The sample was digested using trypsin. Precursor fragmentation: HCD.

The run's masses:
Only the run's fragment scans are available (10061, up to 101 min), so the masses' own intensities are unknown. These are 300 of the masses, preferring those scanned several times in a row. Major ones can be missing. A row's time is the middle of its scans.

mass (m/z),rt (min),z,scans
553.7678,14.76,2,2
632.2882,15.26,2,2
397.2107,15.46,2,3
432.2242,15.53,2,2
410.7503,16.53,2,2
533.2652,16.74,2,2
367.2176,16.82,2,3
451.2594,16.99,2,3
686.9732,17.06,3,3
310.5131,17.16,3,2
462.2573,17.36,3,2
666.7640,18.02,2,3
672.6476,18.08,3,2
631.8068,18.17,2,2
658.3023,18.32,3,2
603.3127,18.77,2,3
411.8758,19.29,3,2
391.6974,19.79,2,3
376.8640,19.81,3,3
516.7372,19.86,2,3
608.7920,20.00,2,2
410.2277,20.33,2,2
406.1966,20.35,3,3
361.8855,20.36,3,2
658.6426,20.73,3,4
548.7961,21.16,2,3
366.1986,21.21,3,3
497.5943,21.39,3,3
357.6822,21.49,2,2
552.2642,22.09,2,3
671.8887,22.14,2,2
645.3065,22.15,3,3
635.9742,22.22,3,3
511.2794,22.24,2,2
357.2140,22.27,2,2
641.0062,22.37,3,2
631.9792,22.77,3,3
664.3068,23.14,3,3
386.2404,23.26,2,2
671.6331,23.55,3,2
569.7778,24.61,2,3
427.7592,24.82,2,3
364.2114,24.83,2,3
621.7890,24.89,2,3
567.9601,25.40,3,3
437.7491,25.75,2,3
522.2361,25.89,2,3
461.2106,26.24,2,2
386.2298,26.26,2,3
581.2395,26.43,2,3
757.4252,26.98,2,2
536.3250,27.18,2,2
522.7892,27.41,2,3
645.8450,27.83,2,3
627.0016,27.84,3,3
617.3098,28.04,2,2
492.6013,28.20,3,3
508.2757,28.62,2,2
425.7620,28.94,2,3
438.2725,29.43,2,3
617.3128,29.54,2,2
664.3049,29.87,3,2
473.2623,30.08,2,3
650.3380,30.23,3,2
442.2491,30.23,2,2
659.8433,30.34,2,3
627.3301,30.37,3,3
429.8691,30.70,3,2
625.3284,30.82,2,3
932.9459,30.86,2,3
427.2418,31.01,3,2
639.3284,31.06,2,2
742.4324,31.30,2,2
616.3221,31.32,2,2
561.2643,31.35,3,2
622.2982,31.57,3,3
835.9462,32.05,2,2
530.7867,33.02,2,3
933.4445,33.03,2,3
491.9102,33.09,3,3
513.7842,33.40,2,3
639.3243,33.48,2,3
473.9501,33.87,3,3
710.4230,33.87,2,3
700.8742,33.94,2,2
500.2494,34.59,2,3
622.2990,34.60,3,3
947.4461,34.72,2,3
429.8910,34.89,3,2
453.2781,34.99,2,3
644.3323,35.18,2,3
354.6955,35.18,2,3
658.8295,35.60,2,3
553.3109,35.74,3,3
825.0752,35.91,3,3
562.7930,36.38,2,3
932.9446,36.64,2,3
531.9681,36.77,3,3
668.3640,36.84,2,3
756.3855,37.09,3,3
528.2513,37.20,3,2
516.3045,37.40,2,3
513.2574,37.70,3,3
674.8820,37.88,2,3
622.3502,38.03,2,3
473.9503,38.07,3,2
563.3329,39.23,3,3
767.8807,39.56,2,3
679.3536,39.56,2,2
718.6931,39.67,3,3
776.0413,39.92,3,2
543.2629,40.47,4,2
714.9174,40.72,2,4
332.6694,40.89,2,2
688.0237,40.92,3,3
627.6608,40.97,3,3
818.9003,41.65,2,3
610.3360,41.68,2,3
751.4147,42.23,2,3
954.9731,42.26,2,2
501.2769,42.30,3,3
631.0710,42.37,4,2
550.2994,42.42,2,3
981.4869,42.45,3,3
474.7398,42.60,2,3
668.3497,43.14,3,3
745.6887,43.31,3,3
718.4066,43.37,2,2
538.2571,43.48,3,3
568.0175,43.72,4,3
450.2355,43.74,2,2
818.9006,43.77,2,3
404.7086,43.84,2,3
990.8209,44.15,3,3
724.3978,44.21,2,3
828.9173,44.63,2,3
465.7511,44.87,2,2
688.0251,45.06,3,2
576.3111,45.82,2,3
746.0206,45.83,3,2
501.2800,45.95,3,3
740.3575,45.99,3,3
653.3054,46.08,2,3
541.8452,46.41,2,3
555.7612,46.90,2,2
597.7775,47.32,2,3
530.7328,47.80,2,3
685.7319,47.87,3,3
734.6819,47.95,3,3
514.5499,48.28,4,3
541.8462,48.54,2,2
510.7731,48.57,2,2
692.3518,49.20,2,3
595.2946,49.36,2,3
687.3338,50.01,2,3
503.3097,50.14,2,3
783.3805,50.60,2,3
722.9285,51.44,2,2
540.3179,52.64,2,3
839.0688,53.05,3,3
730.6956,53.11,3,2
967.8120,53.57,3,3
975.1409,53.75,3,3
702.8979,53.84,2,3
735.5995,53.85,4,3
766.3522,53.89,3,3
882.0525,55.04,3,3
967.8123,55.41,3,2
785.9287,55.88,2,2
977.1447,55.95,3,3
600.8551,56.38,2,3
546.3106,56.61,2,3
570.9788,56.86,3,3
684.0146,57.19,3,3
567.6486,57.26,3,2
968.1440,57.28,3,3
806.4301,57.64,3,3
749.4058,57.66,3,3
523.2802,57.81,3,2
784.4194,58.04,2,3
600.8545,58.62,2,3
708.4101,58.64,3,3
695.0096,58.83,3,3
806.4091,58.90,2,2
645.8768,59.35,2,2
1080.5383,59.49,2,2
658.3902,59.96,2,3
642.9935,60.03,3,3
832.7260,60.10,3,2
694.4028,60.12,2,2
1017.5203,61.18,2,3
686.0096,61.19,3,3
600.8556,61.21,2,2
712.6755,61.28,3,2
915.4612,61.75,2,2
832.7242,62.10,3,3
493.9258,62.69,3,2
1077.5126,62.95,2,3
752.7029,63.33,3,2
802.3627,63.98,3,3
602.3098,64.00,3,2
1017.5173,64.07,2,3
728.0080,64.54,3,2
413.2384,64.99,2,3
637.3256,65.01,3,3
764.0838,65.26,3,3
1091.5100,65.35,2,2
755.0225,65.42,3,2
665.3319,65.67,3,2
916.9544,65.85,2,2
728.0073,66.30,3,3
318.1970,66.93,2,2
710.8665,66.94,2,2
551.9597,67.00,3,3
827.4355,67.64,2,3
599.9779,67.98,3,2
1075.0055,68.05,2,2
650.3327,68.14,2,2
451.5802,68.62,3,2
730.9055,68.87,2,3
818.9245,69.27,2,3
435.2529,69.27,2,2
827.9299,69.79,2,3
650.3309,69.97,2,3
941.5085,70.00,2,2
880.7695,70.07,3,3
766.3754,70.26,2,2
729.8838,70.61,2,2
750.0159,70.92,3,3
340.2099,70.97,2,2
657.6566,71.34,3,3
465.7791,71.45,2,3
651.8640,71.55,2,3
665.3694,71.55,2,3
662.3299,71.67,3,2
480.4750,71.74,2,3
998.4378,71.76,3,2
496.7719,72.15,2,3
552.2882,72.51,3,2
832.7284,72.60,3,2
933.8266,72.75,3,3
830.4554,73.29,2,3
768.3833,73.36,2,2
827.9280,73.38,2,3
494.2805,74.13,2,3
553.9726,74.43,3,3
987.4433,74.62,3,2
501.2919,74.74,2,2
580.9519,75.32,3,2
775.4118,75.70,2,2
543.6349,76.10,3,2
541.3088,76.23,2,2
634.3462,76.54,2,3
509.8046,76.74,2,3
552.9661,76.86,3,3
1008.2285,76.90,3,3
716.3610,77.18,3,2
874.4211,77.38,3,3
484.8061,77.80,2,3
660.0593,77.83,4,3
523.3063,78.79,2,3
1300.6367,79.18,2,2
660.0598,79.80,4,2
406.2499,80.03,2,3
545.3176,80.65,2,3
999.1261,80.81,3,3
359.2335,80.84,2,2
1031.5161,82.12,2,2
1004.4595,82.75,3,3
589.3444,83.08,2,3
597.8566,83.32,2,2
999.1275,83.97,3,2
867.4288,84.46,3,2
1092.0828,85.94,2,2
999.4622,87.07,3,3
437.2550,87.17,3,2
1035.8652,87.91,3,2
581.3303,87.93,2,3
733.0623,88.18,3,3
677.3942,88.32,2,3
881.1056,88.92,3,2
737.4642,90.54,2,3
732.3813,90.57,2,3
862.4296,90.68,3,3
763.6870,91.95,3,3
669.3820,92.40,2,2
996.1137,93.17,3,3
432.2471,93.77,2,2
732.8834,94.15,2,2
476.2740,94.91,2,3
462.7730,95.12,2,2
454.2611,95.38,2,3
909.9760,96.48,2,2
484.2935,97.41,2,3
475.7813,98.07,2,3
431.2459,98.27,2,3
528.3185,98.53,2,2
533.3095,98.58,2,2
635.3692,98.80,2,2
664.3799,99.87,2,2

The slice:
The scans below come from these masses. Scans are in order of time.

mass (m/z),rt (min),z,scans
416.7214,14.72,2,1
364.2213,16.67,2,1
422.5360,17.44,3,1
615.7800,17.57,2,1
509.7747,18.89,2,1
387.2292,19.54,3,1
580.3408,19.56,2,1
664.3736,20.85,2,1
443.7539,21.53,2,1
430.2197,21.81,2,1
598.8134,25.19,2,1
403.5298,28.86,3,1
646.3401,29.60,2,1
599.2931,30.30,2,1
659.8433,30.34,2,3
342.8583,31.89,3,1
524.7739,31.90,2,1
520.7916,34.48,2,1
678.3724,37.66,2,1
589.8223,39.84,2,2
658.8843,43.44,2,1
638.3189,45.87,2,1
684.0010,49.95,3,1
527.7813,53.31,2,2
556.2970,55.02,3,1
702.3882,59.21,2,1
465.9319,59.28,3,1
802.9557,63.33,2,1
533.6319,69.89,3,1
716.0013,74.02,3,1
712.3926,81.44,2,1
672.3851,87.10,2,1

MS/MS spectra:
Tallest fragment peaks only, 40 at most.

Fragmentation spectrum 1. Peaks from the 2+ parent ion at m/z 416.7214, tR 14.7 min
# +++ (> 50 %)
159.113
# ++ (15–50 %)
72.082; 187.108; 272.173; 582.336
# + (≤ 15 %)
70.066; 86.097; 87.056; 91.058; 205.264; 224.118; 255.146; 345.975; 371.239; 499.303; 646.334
Peak assignments: 70.066 = Imm-P, 72.082 = Imm-V, 159.113 = a_2, 187.108 = b_2, 255.146 = y_2-NH3, 272.173 = y_2, 371.239 = y_3, 499.303 = y_4, 582.336 = y_5-CH4SO, 646.334 = y_5
Top candidate: SVM(ox)QVPR (0.99)

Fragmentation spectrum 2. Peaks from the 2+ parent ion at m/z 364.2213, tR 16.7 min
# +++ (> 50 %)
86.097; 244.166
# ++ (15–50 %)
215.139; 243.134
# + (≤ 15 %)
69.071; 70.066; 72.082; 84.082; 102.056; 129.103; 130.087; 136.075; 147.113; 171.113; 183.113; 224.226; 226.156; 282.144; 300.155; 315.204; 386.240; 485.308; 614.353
Peak assignments: 70.066 = Imm-P, 72.082 = Imm-V, 84.082 = Imm-K-NH3, 86.097 = Imm-L/I, 102.056 = Imm-E, 129.103 = y_1-H2O, 130.087 = y_1-NH3, 147.113 = y_1, 171.113 = int(VA), 215.139 = a_2, 226.156 = y_2-H2O, 243.134 = b_2, 244.166 = y_2, 282.144 = int(EVA-H2O), 300.155 = int(EVA), 315.204 = y_3, 386.240 = y_4, 485.308 = y_5, 614.353 = y_6
Top candidate: IEVAAPK (0.99)

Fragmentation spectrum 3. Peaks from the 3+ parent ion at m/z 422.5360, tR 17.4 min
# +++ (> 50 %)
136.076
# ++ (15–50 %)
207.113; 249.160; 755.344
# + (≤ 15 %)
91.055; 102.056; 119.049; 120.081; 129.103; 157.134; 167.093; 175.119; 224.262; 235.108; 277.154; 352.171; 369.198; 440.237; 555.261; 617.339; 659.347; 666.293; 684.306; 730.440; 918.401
Peak assignments: 102.056 = Imm-E, 136.076 = Imm-Y, 175.119 = y_1, 207.113 = a_2, 235.108 = b_2, 249.160 = int(YL-CO), 277.154 = int(YL), 352.171 = y_2-NH3, 369.198 = y_2, 440.237 = y_3, 555.261 = y_4, 666.293 = y_5-H2O, 684.306 = y_5, 755.344 = y_6, 918.401 = y_7
Top candidate: AYLYAEDAH(cam)R (0.90)

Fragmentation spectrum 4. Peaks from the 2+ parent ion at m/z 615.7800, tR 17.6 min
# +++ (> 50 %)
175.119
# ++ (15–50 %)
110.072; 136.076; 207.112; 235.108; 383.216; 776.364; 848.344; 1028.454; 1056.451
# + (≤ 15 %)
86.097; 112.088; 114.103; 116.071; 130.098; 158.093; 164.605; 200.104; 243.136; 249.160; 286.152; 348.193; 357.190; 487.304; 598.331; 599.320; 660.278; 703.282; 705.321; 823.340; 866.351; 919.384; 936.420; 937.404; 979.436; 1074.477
Peak assignments: 86.097 = Imm-L/I, 110.072 = Imm-H, 112.088 = Imm-R-NH3, 136.076 = Imm-Y, 158.093 = y_1-NH3, 175.119 = y_1, 207.112 = a_2, 235.108 = b_2, 348.193 = b_3, 383.216 = y_3, 703.282 = y_6-NH3, 848.344 = b_7, 919.384 = b_8, 1056.451 = b_9
Top candidate: AYLYAEDAHR with a sodium ion in place of a proton (+21.982 Da) (unlocalised) (0.85); or anything else (0.15)

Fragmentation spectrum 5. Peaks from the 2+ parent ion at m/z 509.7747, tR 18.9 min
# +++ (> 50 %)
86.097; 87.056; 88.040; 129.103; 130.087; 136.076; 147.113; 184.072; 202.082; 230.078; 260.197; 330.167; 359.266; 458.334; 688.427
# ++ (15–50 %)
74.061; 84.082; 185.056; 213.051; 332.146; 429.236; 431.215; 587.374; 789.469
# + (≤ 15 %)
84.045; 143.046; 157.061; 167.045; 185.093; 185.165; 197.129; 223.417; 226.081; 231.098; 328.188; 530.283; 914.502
Peak assignments: 74.061 = Imm-T, 84.045 = Imm-E-H2O, 84.082 = Imm-K-NH3, 86.097 = Imm-L/I, 87.056 = a_1, 88.040 = Imm-D, 129.103 = y_1-H2O, 130.087 = y_1-NH3, 147.113 = y_1, 202.082 = a_2, 213.051 = b_2-NH3, 230.078 = b_2, 231.098 = int(TE), 260.197 = y_2, 328.188 = int(EVV), 330.167 = int(TEV), 332.146 = int(TTE), 359.266 = y_3, 429.236 = int(TEVV), 431.215 = int(TTEV), 458.334 = y_4, 587.374 = y_5, 688.427 = y_6, 789.469 = y_7
Top candidate: NDTTEVVIK (0.99)

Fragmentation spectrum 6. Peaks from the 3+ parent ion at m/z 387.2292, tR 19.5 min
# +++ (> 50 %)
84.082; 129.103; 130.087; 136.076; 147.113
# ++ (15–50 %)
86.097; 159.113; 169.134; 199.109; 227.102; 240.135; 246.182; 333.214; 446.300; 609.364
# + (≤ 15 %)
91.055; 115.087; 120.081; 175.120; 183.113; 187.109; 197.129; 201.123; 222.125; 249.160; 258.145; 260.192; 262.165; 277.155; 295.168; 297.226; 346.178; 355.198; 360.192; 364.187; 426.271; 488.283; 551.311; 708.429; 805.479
Peak assignments: 84.082 = Imm-K-NH3, 86.097 = Imm-L/I, 129.103 = y_1-H2O, 130.087 = y_1-NH3, 136.076 = Imm-Y, 147.113 = y_1, 159.113 = int(SV-CO), 169.134 = int(PV-CO), 183.113 = int(LS-H2O), 187.109 = int(SV), 197.129 = int(PV), 199.109 = a_2, 201.123 = int(LS), 227.102 = b_2, 240.135 = int(EK-H2O), 246.182 = y_2, 249.160 = int(YL-CO), 258.145 = int(EK), 277.155 = int(YL), 333.214 = y_3, 346.178 = int(YLS-H2O), 355.198 = b_3, 360.192 = int(PVY), 364.187 = int(YLS), 446.300 = y_4, 551.311 = b_5, 609.364 = y_5, 708.429 = y_6, 805.479 = y_7
Top candidate: PEKPVYLSVK (0.99)

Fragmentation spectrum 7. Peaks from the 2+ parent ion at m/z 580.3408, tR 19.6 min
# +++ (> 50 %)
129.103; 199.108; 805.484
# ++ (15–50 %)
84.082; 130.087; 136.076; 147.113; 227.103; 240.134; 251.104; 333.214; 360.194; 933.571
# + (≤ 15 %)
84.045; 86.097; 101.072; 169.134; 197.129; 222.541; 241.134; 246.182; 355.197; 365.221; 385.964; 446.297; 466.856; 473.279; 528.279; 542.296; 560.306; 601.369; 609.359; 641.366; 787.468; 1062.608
Same neutral mass as scan 6, in a different charge state and at about the same time. Recurring here: that scan's b_2, b_3, y_1, y_2, y_3, y_4, y_5 and y_7.
Peak assignments: 84.045 = Imm-E-H2O, 84.082 = Imm-K-NH3, 86.097 = Imm-L/I, 129.103 = y_1-H2O, 130.087 = y_1-NH3, 136.076 = Imm-Y, 147.113 = y_1, 169.134 = int(PV-CO), 197.129 = int(PV), 199.108 = a_2, 227.103 = b_2, 246.182 = y_2, 333.214 = y_3, 355.197 = b_3, 360.194 = int(PVY), 446.297 = y_4, 473.279 = int(PVYL), 560.306 = int(PVYLS), 609.359 = y_5, 787.468 = y_7-H2O, 805.484 = y_7, 933.571 = y_8, 1062.608 = y_9
Top candidate: PEKPVYLSVK (0.99)

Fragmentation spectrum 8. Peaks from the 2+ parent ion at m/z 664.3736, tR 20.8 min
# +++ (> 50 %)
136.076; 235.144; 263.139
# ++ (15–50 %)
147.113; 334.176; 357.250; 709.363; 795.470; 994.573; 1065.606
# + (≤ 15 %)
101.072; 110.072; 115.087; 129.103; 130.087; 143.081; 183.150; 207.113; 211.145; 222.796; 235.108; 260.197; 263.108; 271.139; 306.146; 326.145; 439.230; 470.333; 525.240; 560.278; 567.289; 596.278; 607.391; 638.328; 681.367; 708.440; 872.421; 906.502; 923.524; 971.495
Peak assignments: 101.072 = Imm-Q, 110.072 = Imm-H, 115.087 = int(AA-CO), 129.103 = y_1-H2O, 130.087 = y_1-NH3, 136.076 = Imm-Y, 143.081 = int(AA), 147.113 = y_1, 183.150 = int(LP-CO), 207.113 = int(YA-CO), 211.145 = int(LP), 235.108 = int(YA), 235.144 = a_2, 260.197 = y_2, 263.139 = b_2, 271.139 = int(AAQ), 306.146 = int(YAA), 326.145 = int(STH), 334.176 = b_3, 357.250 = y_3, 439.230 = int(STHL), 470.333 = y_4, 607.391 = y_5, 708.440 = y_6, 795.470 = y_7, 906.502 = y_8-NH3, 923.524 = y_8, 971.495 = b_9, 994.573 = y_9, 1065.606 = y_10
Top candidate: VYAAQSTHLPLK (0.99)

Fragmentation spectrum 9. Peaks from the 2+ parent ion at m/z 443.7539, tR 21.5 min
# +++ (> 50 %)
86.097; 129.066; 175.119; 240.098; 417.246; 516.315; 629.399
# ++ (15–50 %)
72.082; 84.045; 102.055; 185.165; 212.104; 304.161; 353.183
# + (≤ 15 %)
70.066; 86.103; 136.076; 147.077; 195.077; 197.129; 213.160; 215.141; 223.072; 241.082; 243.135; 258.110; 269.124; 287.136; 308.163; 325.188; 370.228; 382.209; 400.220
Peak assignments: 72.082 = Imm-V, 84.045 = Imm-E-H2O, 86.097 = Imm-L/I, 102.055 = a_1, 175.119 = y_1, 185.165 = int(LV-CO), 213.160 = int(LV), 215.141 = int(LE-CO), 240.098 = b_2-H2O, 241.082 = b_2-NH3, 243.135 = int(LE), 258.110 = b_2, 287.136 = y_2-NH3, 304.161 = y_2, 353.183 = b_3-H2O, 370.228 = y_6-H2O 2+, 400.220 = y_3-NH3, 417.246 = y_3, 516.315 = y_4, 629.399 = y_5
Top candidate: EQLVLER (0.99)

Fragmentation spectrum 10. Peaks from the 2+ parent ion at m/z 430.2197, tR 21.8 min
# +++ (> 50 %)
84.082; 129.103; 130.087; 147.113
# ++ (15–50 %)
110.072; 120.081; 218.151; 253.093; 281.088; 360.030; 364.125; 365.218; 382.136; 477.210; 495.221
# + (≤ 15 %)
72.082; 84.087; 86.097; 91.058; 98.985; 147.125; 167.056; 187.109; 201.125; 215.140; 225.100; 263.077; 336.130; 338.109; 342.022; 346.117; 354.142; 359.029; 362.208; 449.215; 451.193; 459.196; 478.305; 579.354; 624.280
Peak assignments: 84.082 = Imm-K-NH3, 86.097 = Imm-L/I, 110.072 = Imm-H, 120.081 = Imm-F, 129.103 = y_1-H2O, 130.087 = y_1-NH3, 147.113 = y_1, 201.125 = y_2-NH3, 215.140 = int(TL), 218.151 = y_2, 253.093 = a_2, 263.077 = b_2-H2O, 281.088 = b_2, 354.142 = a_3, 362.208 = int(TLF), 364.125 = b_3-H2O, 365.218 = y_3, 382.136 = b_3, 477.210 = b_4-H2O, 478.305 = y_4, 495.221 = b_4, 579.354 = y_5, 624.280 = b_5-H2O
Top candidate: (fo)-DHTLFAK (0.90)

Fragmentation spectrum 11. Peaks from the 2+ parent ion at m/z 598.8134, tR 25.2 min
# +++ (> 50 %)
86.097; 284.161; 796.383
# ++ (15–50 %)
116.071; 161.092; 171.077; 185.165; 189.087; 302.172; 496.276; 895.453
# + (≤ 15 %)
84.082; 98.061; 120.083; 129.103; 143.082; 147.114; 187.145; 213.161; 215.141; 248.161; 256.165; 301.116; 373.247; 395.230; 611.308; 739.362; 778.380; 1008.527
Peak assignments: 84.082 = Imm-K-NH3, 86.097 = Imm-L/I, 120.083 = Imm-F, 129.103 = y_1-H2O, 147.114 = y_1, 161.092 = a_2, 171.077 = b_2-H2O, 185.165 = int(LV-CO), 187.145 = int(TL-CO), 189.087 = b_2, 213.161 = int(LV), 215.141 = int(TL), 248.161 = y_2, 284.161 = b_3-H2O, 301.116 = int(GQD), 302.172 = b_3, 395.230 = y_3, 496.276 = y_4, 611.308 = y_5, 739.362 = y_6, 778.380 = y_7-H2O, 796.383 = y_7, 895.453 = y_8, 1008.527 = y_9
Top candidate: STLVGQDTFTK (0.75); or anything else (0.25)

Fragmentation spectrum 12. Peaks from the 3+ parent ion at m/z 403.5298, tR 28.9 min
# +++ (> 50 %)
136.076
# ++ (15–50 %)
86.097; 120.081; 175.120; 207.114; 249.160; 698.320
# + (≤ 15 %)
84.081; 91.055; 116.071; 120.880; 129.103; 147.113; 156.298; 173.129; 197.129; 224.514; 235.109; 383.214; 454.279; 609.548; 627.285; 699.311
Compared with scan 3, the neutral mass is about 57.02 Da lighter. The peaks in common include scan 3's b_2 and y_1. Moved by the same mass: that scan's y_3 to 383.214, y_5 to 627.285, y_6 to 698.320.
Peak assignments: 86.097 = Imm-L/I, 136.076 = Imm-Y, 175.120 = y_1, 207.114 = a_2, 235.109 = b_2, 383.214 = y_3, 627.285 = y_5, 698.320 = y_6
Top candidate: AYLYAEDAHR (0.99)

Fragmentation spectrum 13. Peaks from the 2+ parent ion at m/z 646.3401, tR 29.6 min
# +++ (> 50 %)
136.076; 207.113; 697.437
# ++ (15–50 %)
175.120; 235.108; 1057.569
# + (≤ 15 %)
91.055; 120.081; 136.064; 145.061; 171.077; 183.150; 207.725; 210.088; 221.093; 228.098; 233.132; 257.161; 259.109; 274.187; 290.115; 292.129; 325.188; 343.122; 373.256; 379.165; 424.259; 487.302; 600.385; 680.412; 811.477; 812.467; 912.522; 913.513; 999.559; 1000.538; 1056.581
Peak assignments: 136.076 = Imm-Y, 145.061 = int(GS), 175.120 = y_1, 207.113 = a_2, 221.093 = int(YG), 235.108 = b_2, 257.161 = y_2-NH3, 274.187 = y_2, 292.129 = b_3, 325.188 = int(PIN), 373.256 = y_3, 379.165 = b_4, 424.259 = int(PINV), 487.302 = y_4, 600.385 = y_5, 680.412 = y_6-NH3, 697.437 = y_6, 812.467 = y_7, 913.513 = y_8, 1000.538 = y_9, 1057.569 = y_10
Top candidate: AYGSTN(deam)PINVVR (0.95)

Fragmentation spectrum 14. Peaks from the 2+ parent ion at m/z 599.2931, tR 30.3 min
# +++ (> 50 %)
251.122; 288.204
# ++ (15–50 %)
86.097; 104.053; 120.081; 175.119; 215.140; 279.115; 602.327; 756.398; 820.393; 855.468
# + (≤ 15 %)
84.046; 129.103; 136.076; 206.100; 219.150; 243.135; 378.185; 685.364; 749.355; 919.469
Peak assignments: 84.046 = Imm-Q-NH3, 86.097 = Imm-L/I, 104.053 = Imm-M, 120.081 = Imm-F, 175.119 = y_1, 251.122 = a_2, 279.115 = b_2, 288.204 = y_2, 378.185 = b_3, 602.327 = y_5, 685.364 = y_6-CH4SO, 749.355 = y_6, 756.398 = y_7-CH4SO, 820.393 = y_7, 855.468 = y_8-CH4SO, 919.469 = y_8
Top candidate: MFVAM(ox)AQDIR (0.99)

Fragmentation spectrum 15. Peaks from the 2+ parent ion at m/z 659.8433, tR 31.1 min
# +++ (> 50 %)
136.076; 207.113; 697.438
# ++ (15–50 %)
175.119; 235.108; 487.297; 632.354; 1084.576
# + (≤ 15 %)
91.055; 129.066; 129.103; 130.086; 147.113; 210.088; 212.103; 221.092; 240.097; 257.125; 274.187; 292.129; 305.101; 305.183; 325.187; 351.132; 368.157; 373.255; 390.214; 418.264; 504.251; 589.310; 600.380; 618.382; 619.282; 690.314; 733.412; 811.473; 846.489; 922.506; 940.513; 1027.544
Relative to scan 13, the neutral mass is about 27.01 Da heavier. Shared peaks include that scan's b_2, b_3, y_1, y_2, y_3, y_4, y_5 and y_6. Moved by the same mass: that scan's y_8 to 940.513, y_9 to 1027.544, y_10 to 1084.576.
Peak assignments: 136.076 = Imm-Y, 175.119 = y_1, 207.113 = a_2, 212.103 = int(NP), 221.092 = int(YG), 235.108 = b_2, 274.187 = y_2, 292.129 = b_3, 325.187 = int(NPI), 373.255 = y_3, 487.297 = y_4, 600.380 = y_5, 697.438 = y_6, 811.473 = y_7, 922.506 = y_8-H2O, 940.513 = y_8, 1027.544 = y_9, 1084.576 = y_10
Top candidate: AYGST(fo)NPINVVR (0.90)

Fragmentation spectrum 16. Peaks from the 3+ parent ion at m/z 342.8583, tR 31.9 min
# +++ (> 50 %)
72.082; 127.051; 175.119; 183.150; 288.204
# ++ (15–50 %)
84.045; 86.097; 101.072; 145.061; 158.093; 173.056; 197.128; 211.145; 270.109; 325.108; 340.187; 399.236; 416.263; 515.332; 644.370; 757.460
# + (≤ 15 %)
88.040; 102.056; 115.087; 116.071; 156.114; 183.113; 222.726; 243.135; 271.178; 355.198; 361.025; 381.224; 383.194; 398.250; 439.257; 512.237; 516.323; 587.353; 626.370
Peak assignments: 72.082 = Imm-V, 84.045 = Imm-E-H2O, 86.097 = Imm-L/I, 88.040 = Imm-D, 101.072 = Imm-Q, 102.056 = Imm-E, 145.061 = a_2, 158.093 = y_1-NH3, 173.056 = b_2, 175.119 = y_1, 183.150 = int(PL-CO), 211.145 = int(PL), 243.135 = int(LE), 270.109 = b_3, 271.178 = y_2-NH3, 288.204 = y_2, 340.187 = int(PLE), 355.198 = a_4, 383.194 = b_4, 398.250 = y_3-H2O, 399.236 = y_3-NH3, 416.263 = y_3, 439.257 = int(PLEV), 512.237 = b_5, 515.332 = y_4, 626.370 = y_5-H2O, 644.370 = y_5, 757.460 = y_6
Top candidate: GDPLEVQIR (0.99)

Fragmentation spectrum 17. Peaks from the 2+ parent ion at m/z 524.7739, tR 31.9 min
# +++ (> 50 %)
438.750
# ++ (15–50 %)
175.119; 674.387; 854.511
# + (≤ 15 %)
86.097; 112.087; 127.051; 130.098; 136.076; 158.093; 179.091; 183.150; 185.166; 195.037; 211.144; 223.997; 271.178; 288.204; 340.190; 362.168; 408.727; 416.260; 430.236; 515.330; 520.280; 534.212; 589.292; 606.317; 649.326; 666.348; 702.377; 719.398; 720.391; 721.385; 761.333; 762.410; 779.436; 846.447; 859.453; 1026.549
Against scan 16, the neutral mass is about 21.98 Da heavier. The peaks in common include that scan's y_1, y_2, y_3 and y_4. Shifted by that mass: that scan's b_2 to 195.037, b_5 to 534.212.
Peak assignments: 86.097 = Imm-L/I, 112.087 = Imm-R-NH3, 158.093 = y_1-NH3, 175.119 = y_1, 195.037 = b_2, 271.178 = y_2-NH3, 288.204 = y_2, 416.260 = y_3, 515.330 = y_4, 534.212 = b_5, 761.333 = b_7, 854.511 = y_7
Top candidate: GDPLEVQIR and a sodium ion in place of a proton (+21.982 Da), position not fixed by the fragments (0.90)

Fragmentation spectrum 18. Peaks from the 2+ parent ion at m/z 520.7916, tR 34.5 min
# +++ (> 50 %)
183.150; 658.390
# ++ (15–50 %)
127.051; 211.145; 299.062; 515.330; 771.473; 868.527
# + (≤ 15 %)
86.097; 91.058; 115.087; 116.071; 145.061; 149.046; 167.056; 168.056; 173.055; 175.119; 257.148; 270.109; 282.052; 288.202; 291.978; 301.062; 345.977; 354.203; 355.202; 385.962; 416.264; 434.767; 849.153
Against scan 16, the neutral mass is about 14.02 Da heavier. Recurring here: that scan's b_2, b_3, y_1, y_2, y_3 and y_4. Shifted by that mass: scan 16's y_5 to 658.390, y_6 to 771.473.
Peak assignments: 86.097 = Imm-L/I, 145.061 = a_2, 173.055 = b_2, 175.119 = y_1, 183.150 = int(PL-CO), 211.145 = int(PL), 257.148 = int(LE(me)), 270.109 = b_3, 288.202 = y_2, 354.203 = int(PLE(me)), 416.264 = y_3, 434.767 = y_7 2+, 515.330 = y_4, 658.390 = y_5, 771.473 = y_6, 868.527 = y_7
Top candidate: GDPLE(me)VQIR (0.90)

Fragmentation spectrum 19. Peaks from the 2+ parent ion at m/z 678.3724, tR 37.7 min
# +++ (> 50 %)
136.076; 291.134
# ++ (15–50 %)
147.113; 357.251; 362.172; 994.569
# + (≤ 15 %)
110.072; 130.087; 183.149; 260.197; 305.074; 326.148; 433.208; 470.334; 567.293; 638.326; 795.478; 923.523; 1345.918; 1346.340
Against scan 8, this peptide measures about 28.00 Da heavier. Shared peaks include scan 8's y_1, y_2, y_3, y_4, y_7 and y_9. Shifted by that mass: scan 8's b_2 to 291.134, b_3 to 362.172.
Peak assignments: 110.072 = Imm-H, 130.087 = y_1-NH3, 136.076 = Imm-Y, 147.113 = y_1, 260.197 = y_2, 291.134 = b_2, 326.148 = int(STH), 357.251 = y_3, 362.172 = b_3, 433.208 = b_4, 470.334 = y_4, 795.478 = y_7, 994.569 = y_9
Top candidate: (fo)-VYAAQSTHLPLK (0.90)

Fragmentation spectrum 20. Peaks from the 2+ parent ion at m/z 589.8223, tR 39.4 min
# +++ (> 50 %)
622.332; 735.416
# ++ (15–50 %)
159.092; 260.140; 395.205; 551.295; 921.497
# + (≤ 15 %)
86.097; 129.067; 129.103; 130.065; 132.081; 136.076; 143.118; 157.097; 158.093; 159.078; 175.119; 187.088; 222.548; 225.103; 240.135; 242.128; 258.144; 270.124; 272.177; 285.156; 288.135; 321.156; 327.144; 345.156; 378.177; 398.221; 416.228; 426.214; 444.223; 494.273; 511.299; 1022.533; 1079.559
Peak assignments: 86.097 = Imm-L/I, 129.067 = int(AG), 129.103 = a_2, 136.076 = Imm-Y, 157.097 = b_2, 158.093 = y_1-NH3, 159.078 = int(GT), 159.092 = Imm-W, 175.119 = y_1, 240.135 = b_3-H2O, 258.144 = b_3, 260.140 = int(TW-CO), 270.124 = int(TW-H2O), 285.156 = int(AGVG), 288.135 = int(TW), 321.156 = y_2-NH3, 327.144 = int(GTW-H2O), 345.156 = int(GTW), 378.177 = y_3-NH3, 395.205 = y_3, 416.228 = a_4, 426.214 = b_4-H2O, 444.223 = b_4, 494.273 = y_4, 551.295 = y_5, 622.332 = y_6, 735.416 = y_7, 921.497 = y_8, 1079.559 = y_10
Top candidate: VGTWIAGVGYR (0.99)

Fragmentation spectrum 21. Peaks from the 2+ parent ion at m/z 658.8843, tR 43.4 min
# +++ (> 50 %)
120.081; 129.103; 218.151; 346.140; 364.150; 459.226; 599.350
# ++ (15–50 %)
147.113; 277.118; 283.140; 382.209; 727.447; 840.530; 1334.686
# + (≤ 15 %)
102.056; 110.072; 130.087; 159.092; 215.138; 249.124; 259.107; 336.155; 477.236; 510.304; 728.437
Peak assignments: 102.056 = a_1, 120.081 = Imm-F, 129.103 = y_1-H2O, 130.087 = y_1-NH3, 147.113 = y_1, 218.151 = y_2, 249.124 = a_2, 259.107 = b_2-H2O, 277.118 = b_2, 283.140 = int(PNA), 336.155 = a_3, 346.140 = b_3-H2O, 364.150 = b_3, 382.209 = int(PNAV), 459.226 = b_4-H2O, 477.236 = b_4, 599.350 = y_6, 727.447 = y_7, 840.530 = y_8
Top candidate: (fo)-TFSIIKPNAVAK (0.90)

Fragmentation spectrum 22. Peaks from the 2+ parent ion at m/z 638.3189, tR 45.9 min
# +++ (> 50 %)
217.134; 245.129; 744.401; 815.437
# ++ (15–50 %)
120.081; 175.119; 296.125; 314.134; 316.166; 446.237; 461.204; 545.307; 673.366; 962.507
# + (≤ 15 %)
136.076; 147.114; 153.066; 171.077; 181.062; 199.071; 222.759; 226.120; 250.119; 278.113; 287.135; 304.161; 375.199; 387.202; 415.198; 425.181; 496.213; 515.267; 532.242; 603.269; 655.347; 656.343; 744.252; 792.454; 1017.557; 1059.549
Peak assignments: 120.081 = Imm-F, 175.119 = y_1, 199.071 = b_2-H2O, 217.134 = int(PF-CO), 245.129 = int(PF), 287.135 = y_2-NH3, 296.125 = b_3-H2O, 304.161 = y_2, 314.134 = b_3, 316.166 = int(PFA), 375.199 = y_3, 387.202 = int(PFAA), 446.237 = y_4, 461.204 = b_4, 532.242 = b_5, 545.307 = y_5, 655.347 = y_6-H2O, 656.343 = y_6-NH3, 673.366 = y_6, 744.401 = y_7, 815.437 = y_8, 962.507 = y_9, 1059.549 = y_10
Top candidate: (fo)-STPFAAQVAAER (0.85); or anything else (0.15)

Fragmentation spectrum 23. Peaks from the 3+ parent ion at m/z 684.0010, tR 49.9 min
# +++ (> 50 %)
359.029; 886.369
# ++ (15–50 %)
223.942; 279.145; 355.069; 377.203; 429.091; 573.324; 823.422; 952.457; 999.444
Peak assignments: 279.145 = b_2, 377.203 = y_3, 573.324 = y_5, 823.422 = y_7, 886.369 = b_7, 952.457 = y_8, 999.444 = b_8
Top candidate: (fo)-IHYSQNDLVEYSPVTEK (0.35); or anything else (0.65)

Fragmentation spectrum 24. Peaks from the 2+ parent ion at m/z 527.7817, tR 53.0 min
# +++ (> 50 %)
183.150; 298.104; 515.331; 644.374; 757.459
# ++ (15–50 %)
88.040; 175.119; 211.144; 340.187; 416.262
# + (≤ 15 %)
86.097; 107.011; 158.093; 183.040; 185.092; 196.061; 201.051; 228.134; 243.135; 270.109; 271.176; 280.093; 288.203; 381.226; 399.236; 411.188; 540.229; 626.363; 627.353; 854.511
Compared with scan 16, the neutral mass is about 28.00 Da heavier. Recurring here: that scan's y_1, y_2, y_3, y_4, y_5 and y_6. Shifted by that mass: that scan's b_2 to 201.051, b_3 to 298.104, b_4 to 411.188, b_5 to 540.229.
Peak assignments: 86.097 = Imm-L/I, 88.040 = Imm-D, 158.093 = y_1-NH3, 175.119 = y_1, 183.040 = b_2-H2O, 183.150 = int(PL-CO), 201.051 = b_2, 211.144 = int(PL), 228.134 = int(VQ), 243.135 = int(LE), 270.109 = a_3, 271.176 = y_2-NH3, 280.093 = b_3-H2O, 288.203 = y_2, 298.104 = b_3, 340.187 = int(PLE), 399.236 = y_3-NH3, 411.188 = b_4, 416.262 = y_3, 515.331 = y_4, 540.229 = b_5, 626.363 = y_5-H2O, 627.353 = y_5-NH3, 644.374 = y_5, 757.459 = y_6, 854.511 = y_7
Top candidate: (fo)-GDPLEVQIR (0.90)

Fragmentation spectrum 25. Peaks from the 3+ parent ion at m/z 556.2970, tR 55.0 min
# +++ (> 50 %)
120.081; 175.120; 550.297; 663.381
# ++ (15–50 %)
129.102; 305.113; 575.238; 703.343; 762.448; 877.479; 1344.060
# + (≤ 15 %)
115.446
Peak assignments: 120.081 = Imm-F, 175.120 = y_1, 550.297 = y_4, 663.381 = y_5, 762.448 = y_6, 877.479 = y_7
Top candidate: TTKPSFQDVLEFVR (0.90)

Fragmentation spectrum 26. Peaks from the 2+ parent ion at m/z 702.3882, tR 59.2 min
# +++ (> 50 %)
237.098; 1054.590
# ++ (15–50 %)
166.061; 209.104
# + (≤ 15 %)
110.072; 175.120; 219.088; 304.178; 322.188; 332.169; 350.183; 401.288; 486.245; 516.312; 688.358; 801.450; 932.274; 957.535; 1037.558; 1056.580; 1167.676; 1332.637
Peak assignments: 110.072 = Imm-H, 166.061 = b_1, 175.120 = y_1, 209.104 = a_2, 219.088 = b_2-H2O, 237.098 = b_2, 322.188 = a_3, 332.169 = b_3-H2O, 350.183 = b_3, 401.288 = y_3, 486.245 = b_5-H2O, 516.312 = y_4, 688.358 = y_6, 801.450 = y_7, 957.535 = y_9, 1037.558 = y_10-NH3, 1054.590 = y_10, 1167.676 = y_11
Top candidate: (fo)-HALPGVIGDDLLR (0.85); or anything else (0.15)

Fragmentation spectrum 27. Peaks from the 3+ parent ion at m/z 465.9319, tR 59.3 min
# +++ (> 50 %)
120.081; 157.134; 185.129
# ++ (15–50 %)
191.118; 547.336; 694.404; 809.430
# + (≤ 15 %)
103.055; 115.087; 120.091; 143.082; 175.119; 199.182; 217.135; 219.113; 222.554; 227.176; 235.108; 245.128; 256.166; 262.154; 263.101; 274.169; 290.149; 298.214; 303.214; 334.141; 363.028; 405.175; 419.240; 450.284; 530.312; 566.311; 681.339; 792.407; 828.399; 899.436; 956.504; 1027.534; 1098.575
Peak assignments: 115.087 = int(AA-CO), 120.081 = Imm-F, 143.082 = int(AA), 157.134 = a_2, 185.129 = b_2, 191.118 = int(AF-CO), 199.182 = int(LL-CO), 217.135 = y_3-NH3 2+, 219.113 = int(AF), 227.176 = int(LL), 235.108 = int(FD-CO), 245.128 = int(FP), 256.166 = int(LAA), 263.101 = int(FD), 274.169 = y_4 2+, 290.149 = int(AAF), 298.214 = b_3, 303.214 = y_2, 334.141 = int(AFD), 405.175 = int(AAFD), 450.284 = y_3, 530.312 = y_4-NH3, 547.336 = y_4, 694.404 = y_5, 792.407 = y_6-NH3, 809.430 = y_6, 956.504 = y_7, 1027.534 = y_8, 1098.575 = y_9
Top candidate: ALLAAFDFPFRK (0.99)

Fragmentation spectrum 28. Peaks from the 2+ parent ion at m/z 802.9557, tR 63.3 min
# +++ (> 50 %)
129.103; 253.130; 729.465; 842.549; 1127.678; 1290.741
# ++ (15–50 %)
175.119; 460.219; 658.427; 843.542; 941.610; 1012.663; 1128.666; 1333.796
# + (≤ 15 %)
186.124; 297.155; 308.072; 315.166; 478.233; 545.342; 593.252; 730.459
Peak assignments: 175.119 = y_1, 186.124 = int(GK), 297.155 = b_3-H2O, 315.166 = b_3, 460.219 = b_4-H2O, 478.233 = b_4, 545.342 = y_5, 593.252 = b_5, 658.427 = y_6, 729.465 = y_7, 842.549 = y_8, 941.610 = y_9, 1012.663 = y_10, 1127.678 = y_11, 1290.741 = y_12
Top candidate: (fo)-TGKYDAVIALGTVIR (0.85); or anything else (0.15)

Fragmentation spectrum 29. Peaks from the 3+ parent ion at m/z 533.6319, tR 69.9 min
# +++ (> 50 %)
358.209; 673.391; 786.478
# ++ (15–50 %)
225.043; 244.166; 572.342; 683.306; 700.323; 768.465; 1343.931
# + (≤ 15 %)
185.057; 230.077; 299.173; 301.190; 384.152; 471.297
Peak assignments: 230.077 = b_2, 244.166 = y_2, 299.173 = int(ANL), 301.190 = y_3, 358.209 = y_4, 384.152 = b_4-H2O, 471.297 = y_5, 572.342 = y_6, 673.391 = y_7, 683.306 = b_7-NH3, 700.323 = b_7, 768.465 = y_8-H2O, 786.478 = y_8
Top candidate: DNTAANLLLTTIGGPK (0.99)

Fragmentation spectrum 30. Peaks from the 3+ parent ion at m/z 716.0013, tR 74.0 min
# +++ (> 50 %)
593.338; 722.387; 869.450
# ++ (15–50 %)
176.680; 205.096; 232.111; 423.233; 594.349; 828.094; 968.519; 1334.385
Peak assignments: 205.096 = b_2, 423.233 = y_3, 593.338 = y_5, 722.387 = y_6, 869.450 = y_7, 968.519 = y_8
Top candidate: GFVC(cam)VENDEQVFEGIFTR (0.90)

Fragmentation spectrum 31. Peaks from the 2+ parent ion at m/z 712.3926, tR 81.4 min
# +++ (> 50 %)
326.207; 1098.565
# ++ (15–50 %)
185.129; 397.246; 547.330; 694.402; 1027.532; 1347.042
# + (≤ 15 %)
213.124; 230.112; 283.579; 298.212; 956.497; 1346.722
Relative to scan 27, the neutral mass is about 28.00 Da heavier. Recurring here: scan 27's y_4, y_5, y_7, y_8 and y_9. Moved by the same mass: that scan's b_2 to 213.124, b_3 to 326.207.
Peak assignments: 185.129 = a_2, 213.124 = b_2, 298.212 = a_3, 326.207 = b_3, 397.246 = b_4, 547.330 = y_4, 694.402 = y_5, 956.497 = y_7, 1027.532 = y_8, 1098.565 = y_9
Top candidate: (fo)-ALLAAFDFPFRK (0.90)

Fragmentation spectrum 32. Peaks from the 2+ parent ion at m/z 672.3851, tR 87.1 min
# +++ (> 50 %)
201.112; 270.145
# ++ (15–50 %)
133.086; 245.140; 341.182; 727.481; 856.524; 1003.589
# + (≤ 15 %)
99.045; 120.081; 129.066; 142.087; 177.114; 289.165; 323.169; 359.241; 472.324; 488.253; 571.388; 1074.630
Peak assignments: 120.081 = Imm-F, 142.087 = b_1, 270.145 = b_2, 323.169 = b_3-H2O, 341.182 = b_3, 359.241 = y_3, 472.324 = y_4, 488.253 = b_4, 571.388 = y_5, 727.481 = y_7, 856.524 = y_8, 1003.589 = y_9, 1074.630 = y_10
Top candidate: (fo)-LQAFEGVVIAIR (0.90)

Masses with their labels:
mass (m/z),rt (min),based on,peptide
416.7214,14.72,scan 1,SVM(ox)QVPR
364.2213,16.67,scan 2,IEVAAPK
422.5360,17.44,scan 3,AYLYAEDAH(cam)R
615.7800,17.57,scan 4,AYLYAEDAHR with a sodium ion in place of a proton (+21.982 Da); the site is not settled
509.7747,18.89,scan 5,NDTTEVVIK
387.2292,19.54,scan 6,PEKPVYLSVK
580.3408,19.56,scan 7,PEKPVYLSVK
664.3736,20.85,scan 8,VYAAQSTHLPLK
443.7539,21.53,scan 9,EQLVLER
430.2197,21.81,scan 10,(fo)-DHTLFAK
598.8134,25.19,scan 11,STLVGQDTFTK (uncertain)
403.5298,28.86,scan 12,AYLYAEDAHR
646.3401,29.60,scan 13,AYGSTN(deam)PINVVR
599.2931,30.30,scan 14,MFVAM(ox)AQDIR
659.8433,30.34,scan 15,AYGST(fo)NPINVVR
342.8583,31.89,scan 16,GDPLEVQIR
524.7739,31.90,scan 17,GDPLEVQIR + a sodium ion in place of a proton (+21.982 Da) (site open)
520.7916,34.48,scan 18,GDPLE(me)VQIR
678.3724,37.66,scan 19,(fo)-VYAAQSTHLPLK
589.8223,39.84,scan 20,VGTWIAGVGYR
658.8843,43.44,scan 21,(fo)-TFSIIKPNAVAK
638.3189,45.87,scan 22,(fo)-STPFAAQVAAER
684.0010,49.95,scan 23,(fo)-IHYSQNDLVEYSPVTEK (only a guess)
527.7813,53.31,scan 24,(fo)-GDPLEVQIR
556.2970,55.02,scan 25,TTKPSFQDVLEFVR
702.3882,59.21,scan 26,(fo)-HALPGVIGDDLLR
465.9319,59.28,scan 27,ALLAAFDFPFRK
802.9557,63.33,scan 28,(fo)-TGKYDAVIALGTVIR
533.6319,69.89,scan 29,DNTAANLLLTTIGGPK
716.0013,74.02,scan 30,GFVC(cam)VENDEQVFEGIFTR
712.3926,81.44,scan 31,(fo)-ALLAAFDFPFRK
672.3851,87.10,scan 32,(fo)-LQAFEGVVIAIR